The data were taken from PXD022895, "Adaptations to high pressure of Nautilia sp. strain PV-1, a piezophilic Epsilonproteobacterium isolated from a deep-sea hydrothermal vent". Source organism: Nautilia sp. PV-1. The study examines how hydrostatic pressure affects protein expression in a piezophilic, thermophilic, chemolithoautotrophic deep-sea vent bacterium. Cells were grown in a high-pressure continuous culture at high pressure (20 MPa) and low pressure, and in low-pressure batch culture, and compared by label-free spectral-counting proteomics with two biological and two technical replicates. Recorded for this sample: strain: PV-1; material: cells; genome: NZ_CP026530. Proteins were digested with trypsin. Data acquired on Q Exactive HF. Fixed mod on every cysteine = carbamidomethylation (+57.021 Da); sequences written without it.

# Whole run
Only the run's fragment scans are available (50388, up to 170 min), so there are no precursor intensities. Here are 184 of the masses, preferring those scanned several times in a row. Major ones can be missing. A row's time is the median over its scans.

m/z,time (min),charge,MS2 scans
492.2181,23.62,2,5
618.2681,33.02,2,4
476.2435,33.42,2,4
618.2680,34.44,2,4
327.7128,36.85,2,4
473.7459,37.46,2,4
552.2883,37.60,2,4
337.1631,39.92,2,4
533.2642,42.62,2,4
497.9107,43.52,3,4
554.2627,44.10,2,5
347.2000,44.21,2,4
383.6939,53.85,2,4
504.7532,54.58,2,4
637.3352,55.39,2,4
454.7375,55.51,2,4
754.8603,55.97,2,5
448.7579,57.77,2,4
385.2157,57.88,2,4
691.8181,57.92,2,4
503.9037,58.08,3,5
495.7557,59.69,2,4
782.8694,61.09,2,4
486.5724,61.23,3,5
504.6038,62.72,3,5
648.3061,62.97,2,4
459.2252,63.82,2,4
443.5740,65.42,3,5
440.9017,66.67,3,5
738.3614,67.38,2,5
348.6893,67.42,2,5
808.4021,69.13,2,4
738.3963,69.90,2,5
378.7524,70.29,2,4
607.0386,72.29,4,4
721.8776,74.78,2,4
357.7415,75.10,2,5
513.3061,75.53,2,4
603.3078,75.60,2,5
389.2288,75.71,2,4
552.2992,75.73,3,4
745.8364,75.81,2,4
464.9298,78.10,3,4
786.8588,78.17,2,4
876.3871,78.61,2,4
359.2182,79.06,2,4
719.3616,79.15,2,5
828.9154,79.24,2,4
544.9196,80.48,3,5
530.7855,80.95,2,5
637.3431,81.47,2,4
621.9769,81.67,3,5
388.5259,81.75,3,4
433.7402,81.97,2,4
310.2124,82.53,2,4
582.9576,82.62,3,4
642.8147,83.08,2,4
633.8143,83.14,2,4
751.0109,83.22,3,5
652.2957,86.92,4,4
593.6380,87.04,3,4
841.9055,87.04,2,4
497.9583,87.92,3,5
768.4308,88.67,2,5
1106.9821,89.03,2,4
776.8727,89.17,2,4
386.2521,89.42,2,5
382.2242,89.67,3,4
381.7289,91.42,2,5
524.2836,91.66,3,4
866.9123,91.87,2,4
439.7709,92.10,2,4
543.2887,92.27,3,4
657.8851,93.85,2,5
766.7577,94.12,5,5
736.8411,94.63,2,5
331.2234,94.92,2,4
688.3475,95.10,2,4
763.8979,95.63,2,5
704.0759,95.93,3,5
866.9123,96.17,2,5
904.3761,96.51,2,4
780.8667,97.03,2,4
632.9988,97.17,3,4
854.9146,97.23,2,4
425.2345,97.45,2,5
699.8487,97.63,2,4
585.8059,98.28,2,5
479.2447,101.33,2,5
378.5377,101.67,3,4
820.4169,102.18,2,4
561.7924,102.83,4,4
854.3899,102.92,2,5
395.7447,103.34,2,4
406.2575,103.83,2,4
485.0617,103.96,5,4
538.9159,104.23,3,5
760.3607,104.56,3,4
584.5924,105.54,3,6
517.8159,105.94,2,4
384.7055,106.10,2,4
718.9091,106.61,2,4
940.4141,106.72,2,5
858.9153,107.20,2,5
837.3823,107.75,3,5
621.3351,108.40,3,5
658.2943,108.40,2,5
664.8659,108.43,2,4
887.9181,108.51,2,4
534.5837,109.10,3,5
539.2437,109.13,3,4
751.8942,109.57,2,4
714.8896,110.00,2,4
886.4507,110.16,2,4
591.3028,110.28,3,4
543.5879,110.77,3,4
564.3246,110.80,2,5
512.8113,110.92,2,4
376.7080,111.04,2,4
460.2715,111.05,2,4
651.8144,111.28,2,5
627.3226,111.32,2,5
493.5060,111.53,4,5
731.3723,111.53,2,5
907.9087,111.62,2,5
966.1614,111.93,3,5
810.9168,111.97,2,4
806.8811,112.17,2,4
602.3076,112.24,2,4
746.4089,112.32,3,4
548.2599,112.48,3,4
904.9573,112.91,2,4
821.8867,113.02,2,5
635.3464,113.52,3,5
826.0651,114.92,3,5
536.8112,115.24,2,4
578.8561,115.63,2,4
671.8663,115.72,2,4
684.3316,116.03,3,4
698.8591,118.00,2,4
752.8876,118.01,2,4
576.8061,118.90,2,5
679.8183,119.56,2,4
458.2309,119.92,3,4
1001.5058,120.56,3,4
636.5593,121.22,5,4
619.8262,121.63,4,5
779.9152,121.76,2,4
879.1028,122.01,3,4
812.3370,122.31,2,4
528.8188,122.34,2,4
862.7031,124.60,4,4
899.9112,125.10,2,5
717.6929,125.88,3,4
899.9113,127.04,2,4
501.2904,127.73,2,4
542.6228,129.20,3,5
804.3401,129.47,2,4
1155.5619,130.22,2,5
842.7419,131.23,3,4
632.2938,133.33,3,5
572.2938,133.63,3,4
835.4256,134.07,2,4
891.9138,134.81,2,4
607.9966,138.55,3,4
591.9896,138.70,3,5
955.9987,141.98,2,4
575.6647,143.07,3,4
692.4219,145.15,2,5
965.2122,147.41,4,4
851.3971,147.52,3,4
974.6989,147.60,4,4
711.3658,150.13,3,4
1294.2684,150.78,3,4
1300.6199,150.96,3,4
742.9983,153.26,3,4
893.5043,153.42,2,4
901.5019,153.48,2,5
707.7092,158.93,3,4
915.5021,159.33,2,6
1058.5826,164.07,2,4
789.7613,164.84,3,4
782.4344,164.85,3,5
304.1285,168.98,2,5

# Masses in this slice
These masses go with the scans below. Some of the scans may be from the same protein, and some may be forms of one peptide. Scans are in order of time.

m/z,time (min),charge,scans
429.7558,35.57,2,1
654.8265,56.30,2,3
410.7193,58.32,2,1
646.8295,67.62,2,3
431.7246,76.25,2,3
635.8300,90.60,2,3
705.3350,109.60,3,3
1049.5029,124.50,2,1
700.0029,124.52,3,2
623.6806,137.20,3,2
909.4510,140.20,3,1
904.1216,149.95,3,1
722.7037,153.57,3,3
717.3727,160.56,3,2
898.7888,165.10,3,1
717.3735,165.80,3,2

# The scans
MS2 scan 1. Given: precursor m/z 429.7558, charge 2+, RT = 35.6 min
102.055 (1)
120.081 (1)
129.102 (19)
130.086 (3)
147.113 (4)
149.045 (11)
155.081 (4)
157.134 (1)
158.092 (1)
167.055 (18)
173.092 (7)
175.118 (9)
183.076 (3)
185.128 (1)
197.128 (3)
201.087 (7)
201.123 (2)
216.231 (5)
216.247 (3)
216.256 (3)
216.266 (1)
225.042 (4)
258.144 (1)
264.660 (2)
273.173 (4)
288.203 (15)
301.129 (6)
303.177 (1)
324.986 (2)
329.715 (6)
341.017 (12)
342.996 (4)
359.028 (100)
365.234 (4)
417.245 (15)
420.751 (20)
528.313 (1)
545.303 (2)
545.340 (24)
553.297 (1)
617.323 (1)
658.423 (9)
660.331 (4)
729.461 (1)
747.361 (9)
Peak identities: 175.12 y(1)+ +R, 288.20 y(2)+ +L, 417.25 y(3)+ +E, 545.34 y(4)+ +K, 273.17 y(4)++, 658.42 y(5)+ +I, 329.72 y(5)++, 729.46 y(6)+ +A, 365.23 y(6)++, 201.09 b(2)+ +EA, 158.09 y(1)-NH3+, 528.31 y(4)-NH3+, 264.66 y(4)-NH3++, 183.08 b(2)-H2O+, 553.30 b(5)-H2O+, 102.06 a(1)+, 173.09 a(2)+, 420.75 precursor-H2O++
Best hit: EAIKELR
Certainty: 0.95

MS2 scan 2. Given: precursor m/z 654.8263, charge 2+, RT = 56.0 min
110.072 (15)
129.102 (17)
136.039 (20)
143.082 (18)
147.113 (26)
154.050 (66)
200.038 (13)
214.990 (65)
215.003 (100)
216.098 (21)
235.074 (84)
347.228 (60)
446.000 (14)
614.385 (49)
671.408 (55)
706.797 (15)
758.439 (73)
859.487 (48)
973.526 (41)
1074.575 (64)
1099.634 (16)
Peak identities: 147.11 y(1)+ +K, 347.23 y(3)+ +SL, 614.39 y(6)+ +PGI, 671.41 y(7)+ +G, 758.44 y(8)+ +S, 859.49 y(9)+ +T, 973.53 y(10)+ +N, 1074.58 y(11)+ +T, 235.07 b(2)+ +SM[Oxidation], 129.10 y(1)-H2O+, 216.10 int(TN)
Best hit: SM[Oxidation]TNTSGPGISLK
Certainty: 0.99

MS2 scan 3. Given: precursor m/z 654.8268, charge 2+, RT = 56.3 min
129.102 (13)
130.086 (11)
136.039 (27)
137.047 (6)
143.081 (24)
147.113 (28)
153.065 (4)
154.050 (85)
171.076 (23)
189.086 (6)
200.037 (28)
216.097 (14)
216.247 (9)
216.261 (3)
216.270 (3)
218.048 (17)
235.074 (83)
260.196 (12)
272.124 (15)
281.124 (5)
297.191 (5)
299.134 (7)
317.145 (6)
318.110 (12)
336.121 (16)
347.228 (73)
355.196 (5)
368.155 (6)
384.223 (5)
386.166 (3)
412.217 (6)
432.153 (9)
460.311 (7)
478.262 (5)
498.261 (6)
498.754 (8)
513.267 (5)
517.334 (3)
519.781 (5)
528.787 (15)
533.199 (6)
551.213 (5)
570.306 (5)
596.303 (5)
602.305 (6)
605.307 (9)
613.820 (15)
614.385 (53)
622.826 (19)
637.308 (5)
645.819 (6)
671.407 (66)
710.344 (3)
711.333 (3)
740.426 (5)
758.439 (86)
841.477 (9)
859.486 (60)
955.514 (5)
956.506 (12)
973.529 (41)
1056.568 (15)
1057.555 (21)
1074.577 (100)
Same precursor as scan 2 and at about the same time. Recurring here: scan 2's y(1)+, y(3)+, y(6)+, y(7)+, y(8)+, y(9)+, y(10)+ and y(11)+.
Peak identities: 147.11 y(1)+ +K, 260.20 y(2)+ +L, 347.23 y(3)+ +S, 460.31 y(4)+ +I, 517.33 y(5)+ +G, 614.39 y(6)+ +P, 671.41 y(7)+ +G, 758.44 y(8)+ +S, 859.49 y(9)+ +T, 973.53 y(10)+ +N, 1074.58 y(11)+ +T, 235.07 b(2)+ +SM[Oxidation], 336.12 b(3)+ +T, 551.21 b(5)+ +NT, 129.10 y(1)-H2O+, 130.09 y(1)-NH3+, 740.43 y(8)-H2O+, 841.48 y(9)-H2O+, 955.51 y(10)-H2O+, 956.51 y(10)-NH3+, 478.26 y(10)-H2O++, 1056.57 y(11)-H2O+, 1057.56 y(11)-NH3+, 528.79 y(11)-H2O++, 602.31 y(12)-H2O++, 171.08 b(2)-CH4SO+, 272.12 b(3)-CH4SO+, 318.11 b(3)-H2O+, 386.17 b(4)-CH4SO+, 432.15 b(4)-H2O+, 533.20 b(5)-H2O+, 622.83 precursor-CH4SO++, 645.82 precursor-H2O++, 189.09 int(TS), 216.10 int(TN), 299.13 int(SGPG), 317.15 int(TNT), 355.20 int(PGIS)
Best hit: SM[Oxidation]TNTSGPGISLK
Certainty: 0.99

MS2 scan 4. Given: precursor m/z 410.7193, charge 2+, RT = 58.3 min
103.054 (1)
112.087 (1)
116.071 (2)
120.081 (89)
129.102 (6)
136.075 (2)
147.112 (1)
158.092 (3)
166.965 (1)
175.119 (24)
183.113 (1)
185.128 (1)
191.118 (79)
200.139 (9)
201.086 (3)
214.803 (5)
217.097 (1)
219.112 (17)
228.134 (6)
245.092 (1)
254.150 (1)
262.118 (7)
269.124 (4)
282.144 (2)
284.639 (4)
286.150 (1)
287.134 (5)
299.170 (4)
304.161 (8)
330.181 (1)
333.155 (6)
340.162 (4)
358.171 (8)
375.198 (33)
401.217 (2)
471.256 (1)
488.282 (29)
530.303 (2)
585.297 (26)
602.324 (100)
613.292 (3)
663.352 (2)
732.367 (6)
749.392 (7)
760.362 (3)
Peak identities: 175.12 y(1)+ +R, 304.16 y(2)+ +E, 375.20 y(3)+ +A, 488.28 y(4)+ +L, 602.32 y(5)+ +N, 749.39 y(6)+ +F, 219.11 b(2)+ +AF, 333.16 b(3)+ +N, 158.09 y(1)-NH3+, 286.15 y(2)-H2O+, 287.13 y(2)-NH3+, 358.17 y(3)-NH3+, 471.26 y(4)-NH3+, 585.30 y(5)-NH3+, 732.37 y(6)-NH3+, 191.12 a(2)+, 185.13 int(LA), 200.14 int(NL-CO), 201.09 int(AE), 228.13 int(NL), 262.12 int(FN), 299.17 int(NLA), 112.09 imm(R-NH3), 120.08 imm(F)
Best hit: AFNLAER
Certainty: 0.99

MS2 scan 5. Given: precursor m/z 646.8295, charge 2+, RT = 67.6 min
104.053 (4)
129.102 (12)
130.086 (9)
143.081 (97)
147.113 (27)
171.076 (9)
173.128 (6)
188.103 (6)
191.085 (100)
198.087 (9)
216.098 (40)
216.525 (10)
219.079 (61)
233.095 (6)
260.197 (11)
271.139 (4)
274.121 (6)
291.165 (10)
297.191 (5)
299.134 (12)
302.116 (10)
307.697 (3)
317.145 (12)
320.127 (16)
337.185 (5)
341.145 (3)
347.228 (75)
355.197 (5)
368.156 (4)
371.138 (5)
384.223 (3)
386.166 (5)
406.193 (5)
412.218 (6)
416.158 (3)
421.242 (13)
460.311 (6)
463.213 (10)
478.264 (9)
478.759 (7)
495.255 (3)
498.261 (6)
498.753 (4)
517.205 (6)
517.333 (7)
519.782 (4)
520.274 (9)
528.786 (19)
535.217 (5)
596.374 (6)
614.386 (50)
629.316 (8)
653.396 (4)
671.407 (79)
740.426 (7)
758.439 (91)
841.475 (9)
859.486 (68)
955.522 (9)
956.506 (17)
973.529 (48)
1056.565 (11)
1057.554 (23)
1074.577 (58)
Compared with scan 2, the neutral mass is about 15.99 Da lighter. The peaks in common include that scan's y(1)+, y(3)+, y(6)+, y(7)+, y(8)+, y(9)+, y(10)+ and y(11)+. Moved by the same mass: that scan's b(2)+ to 219.08.
Peak identities: 147.11 y(1)+ +K, 260.20 y(2)+ +L, 347.23 y(3)+ +S, 460.31 y(4)+ +I, 517.33 y(5)+ +G, 614.39 y(6)+ +P, 307.70 y(6)++, 671.41 y(7)+ +G, 758.44 y(8)+ +S, 859.49 y(9)+ +T, 973.53 y(10)+ +N, 1074.58 y(11)+ +T, 219.08 b(2)+ +SM, 320.13 b(3)+ +T, 535.22 b(5)+ +NT, 129.10 y(1)-H2O+, 130.09 y(1)-NH3+, 596.37 y(6)-H2O+, 653.40 y(7)-H2O+, 740.43 y(8)-H2O+, 841.48 y(9)-H2O+, 421.24 y(9)-H2O++, 955.52 y(10)-H2O+, 956.51 y(10)-NH3+, 478.26 y(10)-H2O++, 478.76 y(10)-NH3++, 1056.57 y(11)-H2O+, 1057.55 y(11)-NH3+, 528.79 y(11)-H2O++, 302.12 b(3)-H2O+, 416.16 b(4)-H2O+, 517.21 b(5)-H2O+, 191.09 a(2)+, 188.10 int(TN-CO), 198.09 int(TN-H2O), 216.10 int(TN), 233.10 int(MT), 299.13 int(SGPG), 317.15 int(TNT), 355.20 int(PGIS), 104.05 imm(M)
Best hit: SMTNTSGPGISLK
Certainty: 0.99

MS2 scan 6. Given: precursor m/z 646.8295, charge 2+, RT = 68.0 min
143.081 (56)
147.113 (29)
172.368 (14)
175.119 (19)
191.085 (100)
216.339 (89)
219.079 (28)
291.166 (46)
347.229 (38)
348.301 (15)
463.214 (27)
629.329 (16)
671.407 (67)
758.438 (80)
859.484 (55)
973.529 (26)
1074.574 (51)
The same precursor as scan 5 and at about the same time. Shared peaks include that scan's b(2)+, y(1)+, y(3)+, y(7)+, y(8)+, y(9)+, y(10)+ and y(11)+.
Peak identities: 147.11 y(1)+ +K, 347.23 y(3)+ +SL, 671.41 y(7)+, 758.44 y(8)+ +S, 859.48 y(9)+ +T, 973.53 y(10)+ +N, 1074.57 y(11)+ +T, 219.08 b(2)+ +SM, 191.09 a(2)+
Best hit: SMTNTSGPGISLK
Certainty: 0.99

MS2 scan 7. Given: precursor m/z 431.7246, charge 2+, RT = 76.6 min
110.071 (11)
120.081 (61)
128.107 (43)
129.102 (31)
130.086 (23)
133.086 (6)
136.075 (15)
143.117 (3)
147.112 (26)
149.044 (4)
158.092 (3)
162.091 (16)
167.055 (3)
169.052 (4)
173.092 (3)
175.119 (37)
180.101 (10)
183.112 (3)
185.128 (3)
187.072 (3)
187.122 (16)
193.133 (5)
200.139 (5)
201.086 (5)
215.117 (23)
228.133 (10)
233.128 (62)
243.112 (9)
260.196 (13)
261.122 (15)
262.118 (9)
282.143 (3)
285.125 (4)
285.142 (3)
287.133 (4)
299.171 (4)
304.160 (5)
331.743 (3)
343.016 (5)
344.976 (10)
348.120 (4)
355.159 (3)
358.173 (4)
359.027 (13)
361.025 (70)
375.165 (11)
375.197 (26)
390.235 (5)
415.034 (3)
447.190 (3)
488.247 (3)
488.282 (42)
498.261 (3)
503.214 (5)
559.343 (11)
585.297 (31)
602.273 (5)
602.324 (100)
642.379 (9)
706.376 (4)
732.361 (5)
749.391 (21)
Compared with scan 4, the neutral mass is about 42.01 Da heavier. Shared peaks include scan 4's y(1)+, y(2)+, y(3)+, y(4)+, y(5)+ and y(6)+. Moved by the same mass: scan 4's b(2)+ to 261.12, b(3)+ to 375.17.
Peak identities: 175.12 y(1)+ +R, 304.16 y(2)+ +E, 375.20 y(3)+ +A, 488.28 y(4)+ +L, 602.32 y(5)+ +N, 749.39 y(6)+ +F, 261.12 b(2)+ +[Acetyl]-AF, 375.17 b(3)+ +N, 488.25 b(4)+ +L, 158.09 y(1)-NH3+, 287.13 y(2)-NH3+, 358.17 y(3)-NH3+, 585.30 y(5)-NH3+, 732.36 y(6)-NH3+, 243.11 b(2)-H2O+, 233.13 a(2)+, 173.09 int(AE-CO), 185.13 int(LA), 200.14 int(NL-CO), 201.09 int(AE), 228.13 int(NL), 262.12 int(FN), 299.17 int(NLA), 120.08 imm(F)
Best hit: [Acetyl]-AFNLAER
Certainty: 0.85
Not ruled out: something else (prob. 0.15)

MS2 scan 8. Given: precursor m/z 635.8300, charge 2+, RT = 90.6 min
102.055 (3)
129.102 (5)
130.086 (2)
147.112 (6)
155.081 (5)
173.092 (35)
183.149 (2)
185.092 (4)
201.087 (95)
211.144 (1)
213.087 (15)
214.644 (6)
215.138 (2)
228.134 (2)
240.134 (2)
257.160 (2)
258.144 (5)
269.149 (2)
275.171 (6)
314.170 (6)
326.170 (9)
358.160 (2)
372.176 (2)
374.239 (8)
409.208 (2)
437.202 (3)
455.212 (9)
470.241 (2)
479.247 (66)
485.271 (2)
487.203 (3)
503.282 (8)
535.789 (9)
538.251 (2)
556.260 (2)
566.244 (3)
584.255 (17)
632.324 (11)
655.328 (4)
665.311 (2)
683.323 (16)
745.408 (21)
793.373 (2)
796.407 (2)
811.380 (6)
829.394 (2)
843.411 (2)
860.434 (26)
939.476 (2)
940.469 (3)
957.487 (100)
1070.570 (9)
Peak identities: 147.11 y(1)+ +K, 275.17 y(2)+ +Q, 374.24 y(3)+ +V, 503.28 y(4)+ +E, 632.32 y(5)+ +E, 745.41 y(6)+ +L, 860.43 y(7)+ +D, 957.49 y(8)+ +P, 479.25 y(8)++, 1070.57 y(9)+ +L, 535.79 y(9)++, 201.09 b(2)+ +AE, 314.17 b(3)+ +L, 129.10 y(1)-H2O+, 130.09 y(1)-NH3+, 257.16 y(2)-H2O+, 258.14 y(2)-NH3+, 485.27 y(4)-H2O+, 843.41 y(7)-NH3+, 939.48 y(8)-H2O+, 940.47 y(8)-NH3+, 470.24 y(8)-H2O++, 173.09 a(2)+, 183.15 int(LP-CO), 185.09 int(PD-CO), 211.14 int(LP), 213.09 int(PD), 228.13 int(VQ), 326.17 int(LPD), 358.16 int(DLE), 372.18 int(LEE), 455.21 int(ELPD), 487.20 int(DLEE), 584.26 int(PDLEE), 683.32 int(PDLEEV), 102.06 imm(E)
Best hit: AELPDLEEVQK
Certainty: 0.99

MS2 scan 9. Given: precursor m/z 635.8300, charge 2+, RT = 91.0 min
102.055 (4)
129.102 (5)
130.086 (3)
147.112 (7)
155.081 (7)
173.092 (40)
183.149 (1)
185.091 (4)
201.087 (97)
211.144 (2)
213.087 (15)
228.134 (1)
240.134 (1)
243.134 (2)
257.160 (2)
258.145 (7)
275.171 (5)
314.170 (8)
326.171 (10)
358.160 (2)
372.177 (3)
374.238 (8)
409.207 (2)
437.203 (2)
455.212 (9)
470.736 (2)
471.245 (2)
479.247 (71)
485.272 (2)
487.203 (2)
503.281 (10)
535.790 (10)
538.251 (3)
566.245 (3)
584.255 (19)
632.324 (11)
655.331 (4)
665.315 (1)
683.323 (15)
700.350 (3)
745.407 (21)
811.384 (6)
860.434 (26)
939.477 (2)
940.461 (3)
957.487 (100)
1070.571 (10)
The same precursor as scan 8 and at about the same time. Recurring here: that scan's y(4)+, y(5)+, y(6)+, y(7)+, y(8)+, y(8)++, y(9)+ and y(9)++.
Peak identities: 147.11 y(1)+ +K, 275.17 y(2)+ +Q, 374.24 y(3)+ +V, 503.28 y(4)+ +E, 632.32 y(5)+ +E, 745.41 y(6)+ +L, 860.43 y(7)+ +D, 957.49 y(8)+ +P, 479.25 y(8)++, 1070.57 y(9)+ +L, 535.79 y(9)++, 201.09 b(2)+ +AE, 314.17 b(3)+ +L, 129.10 y(1)-H2O+, 130.09 y(1)-NH3+, 257.16 y(2)-H2O+, 258.15 y(2)-NH3+, 485.27 y(4)-H2O+, 939.48 y(8)-H2O+, 940.46 y(8)-NH3+, 470.74 y(8)-NH3++, 173.09 a(2)+, 183.15 int(LP-CO), 185.09 int(PD-CO), 211.14 int(LP), 213.09 int(PD), 228.13 int(VQ), 243.13 int(EL), 326.17 int(LPD), 358.16 int(DLE), 372.18 int(LEE), 455.21 int(ELPD), 471.25 int(LEEV), 487.20 int(DLEE), 584.26 int(PDLEE), 683.32 int(PDLEEV), 102.06 imm(E)
Best hit: AELPDLEEVQK
Certainty: 0.99

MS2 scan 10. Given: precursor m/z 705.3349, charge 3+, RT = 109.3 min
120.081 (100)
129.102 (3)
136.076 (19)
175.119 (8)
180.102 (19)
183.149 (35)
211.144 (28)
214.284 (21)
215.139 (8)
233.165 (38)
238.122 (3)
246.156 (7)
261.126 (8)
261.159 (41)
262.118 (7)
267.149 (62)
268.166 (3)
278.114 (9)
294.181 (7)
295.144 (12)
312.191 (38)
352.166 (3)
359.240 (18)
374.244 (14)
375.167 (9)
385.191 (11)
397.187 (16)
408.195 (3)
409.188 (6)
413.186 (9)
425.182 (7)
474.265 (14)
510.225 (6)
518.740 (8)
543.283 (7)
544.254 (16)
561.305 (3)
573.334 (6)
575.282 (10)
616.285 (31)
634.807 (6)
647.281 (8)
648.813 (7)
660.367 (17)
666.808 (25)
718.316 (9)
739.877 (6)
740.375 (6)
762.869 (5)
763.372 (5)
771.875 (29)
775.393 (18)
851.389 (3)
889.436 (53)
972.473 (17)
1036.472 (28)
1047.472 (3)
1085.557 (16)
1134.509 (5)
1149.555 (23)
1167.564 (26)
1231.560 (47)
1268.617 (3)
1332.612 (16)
Peak identities: 510.23 y(4)+, 647.28 y(5)+ +H, 718.32 y(6)+ +A, 1047.47 y(9)+ +SE[Methyl]V, 1134.51 y(10)+ +S, 1231.56 y(11)+ +P, 616.29 y(11)++, 1332.61 y(12)+ +T, 666.81 y(12)++, 771.88 y(14)++ +PI, 295.14 b(2)+ +FF, 352.17 b(3)+ +G, 409.19 b(4)+ +G, 129.10 y(1)-H2O+, 1167.56 y(11)-CH4SO+, 1268.62 y(12)-CH4SO+, 634.81 y(12)-CH4SO++, 739.88 y(14)-CH4SO++, 762.87 y(14)-H2O++, 267.15 a(2)+, 262.12 int(FGG), 278.11 int(GGY), 294.18 int(PIT-H2O), 312.19 int(PIT), 375.17 int(GGYP), 425.18 int(FGGY), 120.08 imm(F), 136.08 imm(Y), 740.38 y(14)-CH4SO++ 13C, 763.37 y(14)-H2O++ 13C
Best hit: FFGGYPITPSSE[Methyl]VAHEM[Oxidation]SK
Certainty: 0.85
Not ruled out: something else (prob. 0.15)

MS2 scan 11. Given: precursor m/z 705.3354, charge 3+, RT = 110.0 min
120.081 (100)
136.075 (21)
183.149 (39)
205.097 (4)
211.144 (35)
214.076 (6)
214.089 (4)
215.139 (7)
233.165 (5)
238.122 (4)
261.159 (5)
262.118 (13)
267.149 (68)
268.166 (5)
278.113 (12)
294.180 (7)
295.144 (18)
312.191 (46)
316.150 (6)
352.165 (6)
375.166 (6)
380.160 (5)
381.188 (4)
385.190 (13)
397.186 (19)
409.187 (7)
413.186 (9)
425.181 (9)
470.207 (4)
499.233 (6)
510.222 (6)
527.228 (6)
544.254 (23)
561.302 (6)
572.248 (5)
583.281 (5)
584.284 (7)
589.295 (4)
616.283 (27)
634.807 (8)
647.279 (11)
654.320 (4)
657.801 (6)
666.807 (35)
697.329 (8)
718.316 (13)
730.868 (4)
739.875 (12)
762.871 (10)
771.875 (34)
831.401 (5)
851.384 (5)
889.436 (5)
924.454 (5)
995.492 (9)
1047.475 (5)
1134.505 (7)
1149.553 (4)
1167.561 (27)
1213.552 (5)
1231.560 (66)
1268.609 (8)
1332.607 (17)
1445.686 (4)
Peak identities: 510.22 y(4)+, 647.28 y(5)+ +H, 718.32 y(6)+ +A, 1047.48 y(9)+ +SE[Methyl]V, 1134.51 y(10)+ +S, 1231.56 y(11)+ +P, 616.28 y(11)++, 1332.61 y(12)+ +T, 666.81 y(12)++, 1445.69 y(13)+ +I, 771.88 y(14)++ +P, 295.14 b(2)+ +FF, 352.17 b(3)+ +G, 409.19 b(4)+ +G, 572.25 b(5)+ +Y, 583.28 y(5)-CH4SO+, 654.32 y(6)-CH4SO+, 1167.56 y(11)-CH4SO+, 1213.55 y(11)-H2O+, 584.28 y(11)-CH4SO++, 1268.61 y(12)-CH4SO+, 634.81 y(12)-CH4SO++, 657.80 y(12)-H2O++, 739.88 y(14)-CH4SO++, 762.87 y(14)-H2O++, 267.15 a(2)+, 381.19 a(4)+, 544.25 a(5)+, 183.15 int(PI-CO), 205.10 int(FG), 211.14 int(PI), 215.14 int(IT), 262.12 int(FGG), 278.11 int(GGY), 294.18 int(PIT-H2O), 312.19 int(PIT), 375.17 int(GGYP), 425.18 int(FGGY), 120.08 imm(F), 136.08 imm(Y)
Best hit: FFGGYPITPSSE[Methyl]VAHEM[Oxidation]SK
Certainty: 0.50
Not ruled out: something else (prob. 0.50)

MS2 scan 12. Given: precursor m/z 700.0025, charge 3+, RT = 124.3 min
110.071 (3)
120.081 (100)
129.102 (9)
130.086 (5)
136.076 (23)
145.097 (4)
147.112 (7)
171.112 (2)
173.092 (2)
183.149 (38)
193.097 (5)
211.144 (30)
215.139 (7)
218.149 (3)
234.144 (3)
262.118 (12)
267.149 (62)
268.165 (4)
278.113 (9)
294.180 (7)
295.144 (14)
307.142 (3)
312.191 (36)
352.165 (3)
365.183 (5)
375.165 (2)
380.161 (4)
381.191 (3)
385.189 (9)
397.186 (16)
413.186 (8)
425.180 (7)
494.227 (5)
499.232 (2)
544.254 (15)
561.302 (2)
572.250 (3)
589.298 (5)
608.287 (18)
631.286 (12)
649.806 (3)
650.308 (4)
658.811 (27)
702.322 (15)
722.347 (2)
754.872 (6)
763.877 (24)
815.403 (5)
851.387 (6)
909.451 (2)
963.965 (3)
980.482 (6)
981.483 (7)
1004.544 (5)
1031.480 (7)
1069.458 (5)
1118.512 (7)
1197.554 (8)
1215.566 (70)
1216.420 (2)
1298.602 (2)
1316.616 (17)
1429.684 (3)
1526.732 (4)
Compared with scan 10, this peptide measures about 16.00 Da lighter. The peaks in common include scan 10's b(2)+ and b(3)+. Shifted by that mass: that scan's y(4)+ to 494.23, y(5)+ to 631.29, y(6)+ to 702.32, y(9)+ to 1031.48, y(10)+ to 1118.51.
Peak identities: 147.11 y(1)+ +K, 234.14 y(2)+ +S, 365.18 y(3)+ +M, 494.23 y(4)+ +E, 631.29 y(5)+ +H, 702.32 y(6)+ +A, 1031.48 y(9)+ +SE[Methyl]V, 1118.51 y(10)+ +S, 1215.57 y(11)+ +P, 608.29 y(11)++, 1316.62 y(12)+ +T, 658.81 y(12)++, 1429.68 y(13)+ +I, 763.88 y(14)++ +P, 295.14 b(2)+ +FF, 352.17 b(3)+ +G, 572.25 b(5)+ +GY, 980.48 b(9)+, 129.10 y(1)-H2O+, 130.09 y(1)-NH3+, 307.14 y(5)-H2O++, 1197.55 y(11)-H2O+, 1298.60 y(12)-H2O+, 649.81 y(12)-H2O++, 754.87 y(14)-H2O++, 267.15 a(2)+, 544.25 a(5)+, 171.11 int(VA), 183.15 int(PI-CO), 211.14 int(PI), 215.14 int(IT), 262.12 int(FGG), 278.11 int(GGY), 294.18 int(PIT-H2O), 312.19 int(PIT), 375.17 int(GGYP), 425.18 int(FGGY), 110.07 imm(H), 120.08 imm(F), 136.08 imm(Y), 650.31 y(12)-H2O++ 13C, 981.48 b(9)+ 13C
Best hit: FFGGYPITPSSE[Methyl]VAHEMSK
Certainty: 0.50
Not ruled out: something else (prob. 0.50)

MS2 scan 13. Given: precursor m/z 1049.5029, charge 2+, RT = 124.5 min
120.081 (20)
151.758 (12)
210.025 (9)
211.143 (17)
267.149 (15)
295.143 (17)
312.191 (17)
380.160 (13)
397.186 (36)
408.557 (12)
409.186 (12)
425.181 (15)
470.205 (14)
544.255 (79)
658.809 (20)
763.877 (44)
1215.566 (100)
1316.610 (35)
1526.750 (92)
Peak identities: 1215.57 y(11)+, 1316.61 y(12)+ +T, 658.81 y(12)++, 1526.75 y(14)+ +PI, 763.88 y(14)++, 295.14 b(2)+ +FF, 409.19 b(4)+ +GG, 267.15 a(2)+, 211.14 int(PI), 312.19 int(PIT), 425.18 int(FGGY), 120.08 imm(F)
Best hit: FFGGYPITPSSE[Methyl]VAHEMSK
Certainty: 0.20
Not ruled out: FFGGYPITPSSEVAHE[Methyl]MSK (prob. 0.20); something else (prob. 0.60)

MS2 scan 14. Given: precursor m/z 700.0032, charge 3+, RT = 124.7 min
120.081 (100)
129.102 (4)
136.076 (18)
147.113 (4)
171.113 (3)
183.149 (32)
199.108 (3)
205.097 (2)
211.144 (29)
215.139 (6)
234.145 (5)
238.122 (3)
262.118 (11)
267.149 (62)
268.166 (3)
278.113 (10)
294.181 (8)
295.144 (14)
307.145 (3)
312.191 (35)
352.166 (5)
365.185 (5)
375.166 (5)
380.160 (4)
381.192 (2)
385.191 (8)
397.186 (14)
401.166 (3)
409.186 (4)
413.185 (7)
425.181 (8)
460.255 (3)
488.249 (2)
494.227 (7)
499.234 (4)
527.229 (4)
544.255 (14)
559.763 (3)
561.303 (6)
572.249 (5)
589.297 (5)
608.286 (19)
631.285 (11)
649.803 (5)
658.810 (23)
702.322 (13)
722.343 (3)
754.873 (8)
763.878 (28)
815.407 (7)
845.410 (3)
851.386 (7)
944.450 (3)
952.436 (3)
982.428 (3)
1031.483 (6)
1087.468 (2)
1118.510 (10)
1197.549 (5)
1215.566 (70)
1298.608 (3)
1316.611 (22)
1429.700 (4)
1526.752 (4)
Peak identities: 147.11 y(1)+ +K, 234.15 y(2)+ +S, 365.19 y(3)+ +M, 494.23 y(4)+ +E, 631.29 y(5)+ +H, 702.32 y(6)+ +A, 944.45 y(8)+ +E[Methyl]V, 1031.48 y(9)+ +S, 1118.51 y(10)+ +S, 559.76 y(10)++, 1215.57 y(11)+ +P, 608.29 y(11)++, 1316.61 y(12)+ +T, 658.81 y(12)++, 1429.70 y(13)+ +I, 1526.75 y(14)+ +P, 763.88 y(14)++, 845.41 y(15)++ +Y, 295.14 b(2)+ +FF, 352.17 b(3)+ +G, 409.19 b(4)+ +G, 572.25 b(5)+ +Y, 129.10 y(1)-H2O+, 307.15 y(5)-H2O++, 1197.55 y(11)-H2O+, 1298.61 y(12)-H2O+, 649.80 y(12)-H2O++, 754.87 y(14)-H2O++, 267.15 a(2)+, 381.19 a(4)+, 544.26 a(5)+, 171.11 int(VA), 183.15 int(PI-CO), 199.11 int(TP), 205.10 int(FG), 211.14 int(PI), 215.14 int(IT), 262.12 int(FGG), 278.11 int(GGY), 294.18 int(PIT-H2O), 312.19 int(PIT), 375.17 int(GGYP), 425.18 int(FGGY), 120.08 imm(F), 136.08 imm(Y)
Best hit: FFGGYPITPSSE[Methyl]VAHEMSK
Certainty: 0.45
Not ruled out: something else (prob. 0.55)

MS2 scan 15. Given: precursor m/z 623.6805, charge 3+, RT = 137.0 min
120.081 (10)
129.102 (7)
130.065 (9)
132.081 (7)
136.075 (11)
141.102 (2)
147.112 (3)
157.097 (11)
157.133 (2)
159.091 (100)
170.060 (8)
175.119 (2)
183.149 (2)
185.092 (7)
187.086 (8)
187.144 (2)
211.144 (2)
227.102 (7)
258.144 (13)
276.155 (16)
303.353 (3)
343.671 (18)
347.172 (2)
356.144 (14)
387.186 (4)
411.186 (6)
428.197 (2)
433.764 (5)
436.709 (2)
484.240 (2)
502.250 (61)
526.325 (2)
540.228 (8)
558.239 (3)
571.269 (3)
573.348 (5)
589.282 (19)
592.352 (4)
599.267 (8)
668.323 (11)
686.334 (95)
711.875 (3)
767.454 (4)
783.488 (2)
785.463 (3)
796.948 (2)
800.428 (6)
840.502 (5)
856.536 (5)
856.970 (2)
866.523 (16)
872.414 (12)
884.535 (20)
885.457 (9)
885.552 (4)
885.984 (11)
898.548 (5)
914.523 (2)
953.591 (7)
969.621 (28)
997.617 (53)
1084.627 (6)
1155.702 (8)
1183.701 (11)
Peak identities: 147.11 y(1)+ +K, 276.16 y(2)+ +E, 502.25 y(4)+ +PE, 589.28 y(5)+ +S, 686.33 y(6)+ +P, 343.67 y(6)++, 872.41 y(7)+ +W, 436.71 y(7)++, 800.43 y(13)++, 856.97 y(14)++ +L, 157.10 b(2)+ +VG, 573.35 b(5)+ +LFR, 783.49 b(7)+ +PI, 884.54 b(8)+ +T, 997.62 b(9)+ +L, 1183.70 b(10)+ +W, 592.35 b(10)++, 258.14 y(2)-H2O+, 387.19 y(3)-H2O+, 484.24 y(4)-H2O+, 571.27 y(5)-H2O+, 668.32 y(6)-H2O+, 428.20 y(7)-NH3++, 866.52 b(8)-H2O+, 433.76 b(8)-H2O++, 129.10 a(2)+, 856.54 a(8)+, 969.62 a(9)+, 1155.70 a(10)+, 183.15 int(PI-CO), 185.09 int(PS), 211.14 int(PI), 227.10 int(PE), 356.14 int(PEE), 411.19 int(PSPE), 540.23 int(PSPEE), 120.08 imm(F), 159.09 imm(W)
Best hit: VGLFRPITLWPSPEEK
Certainty: 0.99

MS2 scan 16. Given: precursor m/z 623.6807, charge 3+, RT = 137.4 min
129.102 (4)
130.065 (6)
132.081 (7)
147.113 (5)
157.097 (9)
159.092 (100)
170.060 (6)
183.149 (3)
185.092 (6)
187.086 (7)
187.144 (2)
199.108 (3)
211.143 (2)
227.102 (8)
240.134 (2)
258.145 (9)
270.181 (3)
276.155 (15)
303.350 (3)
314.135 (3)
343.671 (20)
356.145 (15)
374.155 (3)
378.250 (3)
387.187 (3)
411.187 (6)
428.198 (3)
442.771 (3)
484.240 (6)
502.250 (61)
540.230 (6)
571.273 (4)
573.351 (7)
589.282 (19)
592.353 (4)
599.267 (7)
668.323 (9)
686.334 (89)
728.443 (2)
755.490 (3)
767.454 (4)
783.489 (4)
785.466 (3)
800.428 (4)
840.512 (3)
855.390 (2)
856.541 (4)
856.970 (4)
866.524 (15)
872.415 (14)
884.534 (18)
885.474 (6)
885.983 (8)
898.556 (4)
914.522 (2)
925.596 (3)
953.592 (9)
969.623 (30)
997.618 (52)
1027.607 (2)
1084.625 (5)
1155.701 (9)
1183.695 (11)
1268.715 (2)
The same precursor as scan 15 and at about the same time. The peaks in common include that scan's y(2)+, y(4)+, y(5)+, y(6)+, y(6)++, y(7)+, y(13)++ and y(14)++.
Peak identities: 147.11 y(1)+ +K, 276.16 y(2)+ +E, 502.25 y(4)+ +PE, 589.28 y(5)+ +S, 686.33 y(6)+ +P, 343.67 y(6)++, 872.42 y(7)+ +W, 800.43 y(13)++, 856.97 y(14)++ +L, 885.47 y(15)++ +G, 157.10 b(2)+ +VG, 270.18 b(3)+ +L, 573.35 b(5)+ +FR, 783.49 b(7)+ +PI, 884.53 b(8)+ +T, 442.77 b(8)++, 997.62 b(9)+ +L, 1183.70 b(10)+ +W, 592.35 b(10)++, 258.15 y(2)-H2O+, 387.19 y(3)-H2O+, 484.24 y(4)-H2O+, 571.27 y(5)-H2O+, 668.32 y(6)-H2O+, 855.39 y(7)-NH3+, 428.20 y(7)-NH3++, 866.52 b(8)-H2O+, 129.10 a(2)+, 755.49 a(7)+, 856.54 a(8)+, 969.62 a(9)+, 1155.70 a(10)+, 183.15 int(PI-CO), 185.09 int(PS), 199.11 int(PE-CO), 211.14 int(PI), 227.10 int(PE), 314.14 int(SPE), 356.15 int(PEE), 411.19 int(PSPE), 540.23 int(PSPEE), 159.09 imm(W), 885.98 y(15)++ 13C
Best hit: VGLFRPITLWPSPEEK
Certainty: 0.99

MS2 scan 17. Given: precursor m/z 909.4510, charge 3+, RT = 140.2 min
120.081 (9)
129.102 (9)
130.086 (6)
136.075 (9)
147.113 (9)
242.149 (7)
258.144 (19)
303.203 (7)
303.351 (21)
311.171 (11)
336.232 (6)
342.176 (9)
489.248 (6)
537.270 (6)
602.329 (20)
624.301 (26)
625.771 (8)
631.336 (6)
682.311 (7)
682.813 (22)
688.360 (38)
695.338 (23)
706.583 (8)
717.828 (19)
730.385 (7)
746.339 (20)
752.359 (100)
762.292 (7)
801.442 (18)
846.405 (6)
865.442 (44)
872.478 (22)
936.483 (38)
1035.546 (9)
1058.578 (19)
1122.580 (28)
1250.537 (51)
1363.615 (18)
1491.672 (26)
Peak identities: 147.11 y(1)+ +K, 303.20 y(3)+ +GV, 537.27 y(5)+ +M[Oxidation]S, 624.30 y(6)+ +S, 695.34 y(7)+ +A, 752.36 y(8)+ +G, 865.44 y(9)+ +L, 936.48 y(10)+ +A, 1035.55 y(11)+ +V, 1122.58 y(12)+ +S, 342.18 b(4)+, 489.25 b(5)+ +F, 602.33 b(6)+ +I, 730.39 b(7)+ +Q, 1250.54 b(11)+, 1363.62 b(12)+ +I, 1491.67 b(14)+ +AG, 130.09 y(1)-NH3+, 631.34 y(7)-CH4SO+, 688.36 y(8)-CH4SO+, 801.44 y(9)-CH4SO+, 872.48 y(10)-CH4SO+, 1058.58 y(12)-CH4SO+, 129.10 a(2)+, 242.15 int(IQ), 258.14 int(GIS), 120.08 imm(F)
Best hit: VGGQFIQM[Oxidation]EDEIAGISVALGASM[Oxidation]SGVK
Certainty: 0.99

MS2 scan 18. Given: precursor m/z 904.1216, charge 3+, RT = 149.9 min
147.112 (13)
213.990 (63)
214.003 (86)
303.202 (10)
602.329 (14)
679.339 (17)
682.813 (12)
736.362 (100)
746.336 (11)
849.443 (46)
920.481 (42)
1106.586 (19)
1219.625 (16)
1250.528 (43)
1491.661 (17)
Compared with scan 17, the neutral mass is about 15.99 Da lighter. Shared peaks include that scan's b(6)+, b(11)+, b(14)+, y(1)+ and y(3)+. Shifted by that mass: that scan's y(7)+ to 679.34, y(8)+ to 736.36, y(9)+ to 849.44, y(10)+ to 920.48, y(12)+ to 1106.59.
Peak identities: 147.11 y(1)+ +K, 303.20 y(3)+ +GV, 679.34 y(7)+, 736.36 y(8)+ +G, 849.44 y(9)+ +L, 920.48 y(10)+ +A, 1106.59 y(12)+ +SV, 602.33 b(6)+, 1250.53 b(11)+, 1491.66 b(14)+ +IAG
Best hit: VGGQFIQM[Oxidation]EDEIAGISVALGASMSGVK
Certainty: 0.90

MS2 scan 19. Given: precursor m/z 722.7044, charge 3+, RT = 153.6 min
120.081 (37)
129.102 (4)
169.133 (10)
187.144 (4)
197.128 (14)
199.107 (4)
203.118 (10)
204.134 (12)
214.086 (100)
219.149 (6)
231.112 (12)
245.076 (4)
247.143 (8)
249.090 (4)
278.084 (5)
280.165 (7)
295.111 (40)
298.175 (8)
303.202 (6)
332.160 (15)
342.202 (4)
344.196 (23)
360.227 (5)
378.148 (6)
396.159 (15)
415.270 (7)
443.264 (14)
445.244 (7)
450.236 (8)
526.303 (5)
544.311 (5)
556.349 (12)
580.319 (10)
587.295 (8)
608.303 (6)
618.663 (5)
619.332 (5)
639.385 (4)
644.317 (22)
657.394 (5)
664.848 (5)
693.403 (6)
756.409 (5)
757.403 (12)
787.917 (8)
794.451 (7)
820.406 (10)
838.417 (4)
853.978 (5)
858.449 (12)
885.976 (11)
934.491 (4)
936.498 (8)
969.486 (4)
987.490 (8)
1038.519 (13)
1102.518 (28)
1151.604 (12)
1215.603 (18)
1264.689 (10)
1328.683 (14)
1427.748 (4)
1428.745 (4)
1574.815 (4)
Peak identities: 204.13 y(2)+ +GK, 303.20 y(3)+ +V, 450.24 y(4)+ +M[Oxidation], 587.30 y(5)+ +H, 644.32 y(6)+ +G, 757.40 y(7)+ +L, 858.45 y(8)+ +T, 987.49 y(9)+ +E, 1102.52 y(10)+ +D, 1215.60 y(11)+ +L, 608.30 y(11)++, 1328.68 y(12)+ +L, 664.85 y(12)++, 1427.75 y(13)+ +V, 1574.82 y(14)+ +F, 787.92 y(14)++, 885.98 y(16)++ +PV, 936.50 y(17)++ +T, 295.11 b(2)+ +FM[Oxidation], 396.16 b(3)+ +T, 838.42 b(7)+, 129.10 y(1)-H2O+, 580.32 y(6)-CH4SO+, 693.40 y(7)-CH4SO+, 794.45 y(8)-CH4SO+, 969.49 y(9)-H2O+, 1038.52 y(10)-CH4SO+, 1151.60 y(11)-CH4SO+, 1264.69 y(12)-CH4SO+, 853.98 y(16)-CH4SO++, 231.11 b(2)-CH4SO+, 332.16 b(3)-CH4SO+, 378.15 b(3)-H2O+, 820.41 b(7)-H2O+, 169.13 int(PV-CO), 197.13 int(PV), 199.11 int(TP), 219.15 int(VF-CO), 245.08 int(DE), 247.14 int(VF), 249.09 int(M[Oxidation]T), 280.17 int(TPV-H2O), 298.18 int(TPV), 342.20 int(LLD), 344.20 int(PVF), 360.23 int(FVL), 443.26 int(PVFV), 445.24 int(TPVF), 556.35 int(PVFVL), 120.08 imm(F), 1428.75 y(13)+ 13C
Best hit: FM[Oxidation]TPVFVLLDETLGHM[Oxidation]VGK
Certainty: 0.99

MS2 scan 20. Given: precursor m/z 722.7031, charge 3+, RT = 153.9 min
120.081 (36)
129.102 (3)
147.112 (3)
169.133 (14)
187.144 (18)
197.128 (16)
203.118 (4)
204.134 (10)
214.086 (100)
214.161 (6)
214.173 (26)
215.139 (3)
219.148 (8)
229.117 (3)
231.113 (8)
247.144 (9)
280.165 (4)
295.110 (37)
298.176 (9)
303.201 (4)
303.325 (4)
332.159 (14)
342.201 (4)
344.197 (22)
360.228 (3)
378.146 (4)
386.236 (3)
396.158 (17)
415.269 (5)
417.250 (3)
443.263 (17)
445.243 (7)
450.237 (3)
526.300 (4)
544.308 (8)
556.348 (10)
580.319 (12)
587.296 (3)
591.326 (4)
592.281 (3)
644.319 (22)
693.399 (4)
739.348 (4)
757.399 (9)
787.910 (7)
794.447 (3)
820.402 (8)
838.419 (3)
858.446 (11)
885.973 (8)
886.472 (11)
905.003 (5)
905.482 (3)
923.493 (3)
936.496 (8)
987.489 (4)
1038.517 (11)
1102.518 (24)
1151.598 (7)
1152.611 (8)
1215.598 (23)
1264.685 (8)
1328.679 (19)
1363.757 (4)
Same precursor as scan 19 and at about the same time. Shared peaks include scan 19's y(8)+, y(9)+, y(10)+, y(11)+, y(12)+, y(14)++, y(16)++ and y(17)++.
Peak identities: 147.11 y(1)+ +K, 204.13 y(2)+ +G, 303.20 y(3)+ +V, 450.24 y(4)+ +M[Oxidation], 587.30 y(5)+ +H, 644.32 y(6)+ +G, 757.40 y(7)+ +L, 858.45 y(8)+ +T, 987.49 y(9)+ +E, 1102.52 y(10)+ +D, 1215.60 y(11)+ +L, 1328.68 y(12)+ +L, 787.91 y(14)++ +FV, 885.97 y(16)++ +PV, 936.50 y(17)++ +T, 295.11 b(2)+ +FM[Oxidation], 396.16 b(3)+ +T, 592.28 b(5)+ +PV, 739.35 b(6)+ +F, 838.42 b(7)+ +V, 129.10 y(1)-H2O+, 386.24 y(4)-CH4SO+, 580.32 y(6)-CH4SO+, 693.40 y(7)-CH4SO+, 794.45 y(8)-CH4SO+, 923.49 y(9)-CH4SO+, 1038.52 y(10)-CH4SO+, 1151.60 y(11)-CH4SO+, 1264.69 y(12)-CH4SO+, 1363.76 y(13)-CH4SO+, 231.11 b(2)-CH4SO+, 332.16 b(3)-CH4SO+, 378.15 b(3)-H2O+, 820.40 b(7)-H2O+, 280.17 int(TPV-H2O), 298.18 int(TPV), 342.20 int(LLD), 344.20 int(PVF), 360.23 int(FVL), 443.26 int(PVFV), 445.24 int(TPVF), 556.35 int(PVFVL), 120.08 imm(F), 886.47 y(16)++ 13C, 1152.61 y(11)-CH4SO+ 13C
Best hit: FM[Oxidation]TPVFVLLDETLGHM[Oxidation]VGK
Certainty: 0.99

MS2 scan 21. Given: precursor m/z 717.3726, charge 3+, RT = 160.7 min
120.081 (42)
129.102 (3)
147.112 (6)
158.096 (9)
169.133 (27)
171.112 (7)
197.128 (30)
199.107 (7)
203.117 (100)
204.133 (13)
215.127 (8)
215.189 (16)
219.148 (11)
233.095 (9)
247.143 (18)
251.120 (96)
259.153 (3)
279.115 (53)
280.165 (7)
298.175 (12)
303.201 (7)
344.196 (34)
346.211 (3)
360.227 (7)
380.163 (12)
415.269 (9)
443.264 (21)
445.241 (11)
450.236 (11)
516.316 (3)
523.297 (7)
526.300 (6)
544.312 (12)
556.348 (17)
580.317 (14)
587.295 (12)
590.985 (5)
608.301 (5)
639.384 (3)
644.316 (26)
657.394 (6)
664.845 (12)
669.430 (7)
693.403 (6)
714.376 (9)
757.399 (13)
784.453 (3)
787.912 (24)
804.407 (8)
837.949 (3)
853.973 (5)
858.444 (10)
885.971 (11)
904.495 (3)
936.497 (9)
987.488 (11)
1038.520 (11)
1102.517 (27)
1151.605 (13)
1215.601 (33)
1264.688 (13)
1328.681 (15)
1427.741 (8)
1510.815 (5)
Relative to scan 20, this peptide measures about 15.99 Da lighter. The peaks in common include that scan's y(8)+, y(9)+, y(10)+, y(11)+, y(12)+, y(14)++, y(16)++ and y(17)++. Moved by the same mass: that scan's b(2)+ to 279.12, b(3)+ to 380.16.
Peak identities: 147.11 y(1)+ +K, 204.13 y(2)+ +G, 303.20 y(3)+ +V, 450.24 y(4)+ +M[Oxidation], 587.30 y(5)+ +H, 644.32 y(6)+ +G, 757.40 y(7)+ +L, 858.44 y(8)+ +T, 987.49 y(9)+ +E, 1102.52 y(10)+ +D, 1215.60 y(11)+ +L, 608.30 y(11)++, 1328.68 y(12)+ +L, 664.85 y(12)++, 1427.74 y(13)+ +V, 714.38 y(13)++, 787.91 y(14)++ +F, 885.97 y(16)++ +PV, 590.99 y(16)+++, 936.50 y(17)++ +T, 279.12 b(2)+ +FM, 380.16 b(3)+ +T, 129.10 y(1)-H2O+, 523.30 y(5)-CH4SO+, 580.32 y(6)-CH4SO+, 693.40 y(7)-CH4SO+, 1038.52 y(10)-CH4SO+, 1151.61 y(11)-CH4SO+, 1264.69 y(12)-CH4SO+, 1510.82 y(14)-CH4SO+, 853.97 y(16)-CH4SO++, 904.50 y(17)-CH4SO++, 804.41 b(7)-H2O+, 251.12 a(2)+, 169.13 int(PV-CO), 171.11 int(LG), 197.13 int(PV), 199.11 int(TP), 219.15 int(VF-CO), 233.10 int(MT), 247.14 int(VF), 280.17 int(TPV-H2O), 298.18 int(TPV), 344.20 int(PVF), 346.21 int(VFV), 360.23 int(FVL), 443.26 int(PVFV), 445.24 int(TPVF), 556.35 int(PVFVL), 669.43 int(PVFVLL), 120.08 imm(F)
Best hit: FMTPVFVLLDETLGHM[Oxidation]VGK
Certainty: 0.99

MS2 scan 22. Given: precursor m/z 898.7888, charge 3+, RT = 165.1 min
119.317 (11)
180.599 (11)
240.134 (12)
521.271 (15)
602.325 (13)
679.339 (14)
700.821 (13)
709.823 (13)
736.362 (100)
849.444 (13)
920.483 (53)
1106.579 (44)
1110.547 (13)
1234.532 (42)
Compared with scan 18, the neutral mass is about 16.00 Da lighter. The peaks in common include scan 18's b(6)+, y(7)+, y(8)+, y(9)+, y(10)+ and y(12)+. Moved by the same mass: scan 18's b(11)+ to 1234.53.
Peak identities: 521.27 y(5)+, 679.34 y(7)+ +AS, 736.36 y(8)+ +G, 849.44 y(9)+ +L, 920.48 y(10)+ +A, 1106.58 y(12)+ +SV, 602.33 b(6)+, 1234.53 b(11)+
Best hit: VGGQFIQMEDEIAGISVALGASMSGVK
Certainty: 0.90

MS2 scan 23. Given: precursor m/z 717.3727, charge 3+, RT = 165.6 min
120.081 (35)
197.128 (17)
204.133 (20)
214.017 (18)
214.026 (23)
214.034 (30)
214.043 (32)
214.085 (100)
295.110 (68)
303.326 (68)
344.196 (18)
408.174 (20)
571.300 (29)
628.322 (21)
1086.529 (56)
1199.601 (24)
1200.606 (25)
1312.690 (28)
Against scan 20, this peptide measures about 15.99 Da lighter. The peaks in common include that scan's b(2)+ and y(2)+. Moved by the same mass: scan 20's y(5)+ to 571.30, y(6)+ to 628.32, y(10)+ to 1086.53, y(11)+ to 1199.60, y(12)+ to 1312.69.
Peak identities: 204.13 y(2)+ +GK, 571.30 y(5)+ +HMV, 628.32 y(6)+ +G, 1086.53 y(10)+, 1199.60 y(11)+ +L, 1312.69 y(12)+ +L, 295.11 b(2)+ +FM[Oxidation], 197.13 int(PV), 344.20 int(PVF), 120.08 imm(F), 1200.61 y(11)+ 13C
Best hit: FM[Oxidation]TPVFVLLDETLGHMVGK
Certainty: 0.90

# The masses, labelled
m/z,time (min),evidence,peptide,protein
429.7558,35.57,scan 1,EAIKELR,OorA subunit of 2-oxoglutarate:acceptor oxidoreductase (B9L5I3)
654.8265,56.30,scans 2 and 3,SM[Oxidation]TNTSGPGISLK,OorA subunit of 2-oxoglutarate:acceptor oxidoreductase (B9L5I3)
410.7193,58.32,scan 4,AFNLAER,OorA subunit of 2-oxoglutarate:acceptor oxidoreductase (B9L5I3)
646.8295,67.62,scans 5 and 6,SMTNTSGPGISLK,OorA subunit of 2-oxoglutarate:acceptor oxidoreductase (B9L5I3)
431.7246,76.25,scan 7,[Acetyl]-AFNLAER,OorA subunit of 2-oxoglutarate:acceptor oxidoreductase (B9L5I3)
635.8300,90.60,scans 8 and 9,AELPDLEEVQK,OorA subunit of 2-oxoglutarate:acceptor oxidoreductase (B9L5I3)
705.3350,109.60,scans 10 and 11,FFGGYPITPSSE[Methyl]VAHEM[Oxidation]SK,OorA subunit of 2-oxoglutarate:acceptor oxidoreductase (B9L5I3)
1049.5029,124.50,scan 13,FFGGYPITPSSE[Methyl]VAHEMSK (only a guess),"OorA subunit of 2-oxoglutarate:acceptor oxidoreductase (B9L5I3), if the peptide is right"
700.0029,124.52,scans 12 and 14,FFGGYPITPSSE[Methyl]VAHEMSK (uncertain),"OorA subunit of 2-oxoglutarate:acceptor oxidoreductase (B9L5I3), if the peptide is right"
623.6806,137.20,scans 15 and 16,VGLFRPITLWPSPEEK,OorA subunit of 2-oxoglutarate:acceptor oxidoreductase (B9L5I3)
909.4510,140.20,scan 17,VGGQFIQM[Oxidation]EDEIAGISVALGASM[Oxidation]SGVK,OorA subunit of 2-oxoglutarate:acceptor oxidoreductase (B9L5I3)
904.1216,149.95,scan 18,VGGQFIQM[Oxidation]EDEIAGISVALGASMSGVK,OorA subunit of 2-oxoglutarate:acceptor oxidoreductase (B9L5I3)
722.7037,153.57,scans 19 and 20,FM[Oxidation]TPVFVLLDETLGHM[Oxidation]VGK,OorA subunit of 2-oxoglutarate:acceptor oxidoreductase (B9L5I3)
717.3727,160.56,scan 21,FMTPVFVLLDETLGHM[Oxidation]VGK,OorA subunit of 2-oxoglutarate:acceptor oxidoreductase (B9L5I3)
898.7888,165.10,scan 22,VGGQFIQMEDEIAGISVALGASMSGVK,OorA subunit of 2-oxoglutarate:acceptor oxidoreductase (B9L5I3)
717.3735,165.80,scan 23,FM[Oxidation]TPVFVLLDETLGHMVGK,OorA subunit of 2-oxoglutarate:acceptor oxidoreductase (B9L5I3)

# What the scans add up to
- Scans 1, 2, 3, 4, 5, 6, 7, 8, 9, 10, 15, 16, 17, 18, 19, 20, 21, 22 and 23: 8 peptides of OorA subunit of 2-oxoglutarate:acceptor oxidoreductase (NAMH_1228, B9L5I3, Nautilia profundicola). These scans cover residues 24-42, 47-86, 154-190, 292-298 and 304-319 of its 377 residues. Scans 11, 12, 13 and 14 may belong here too.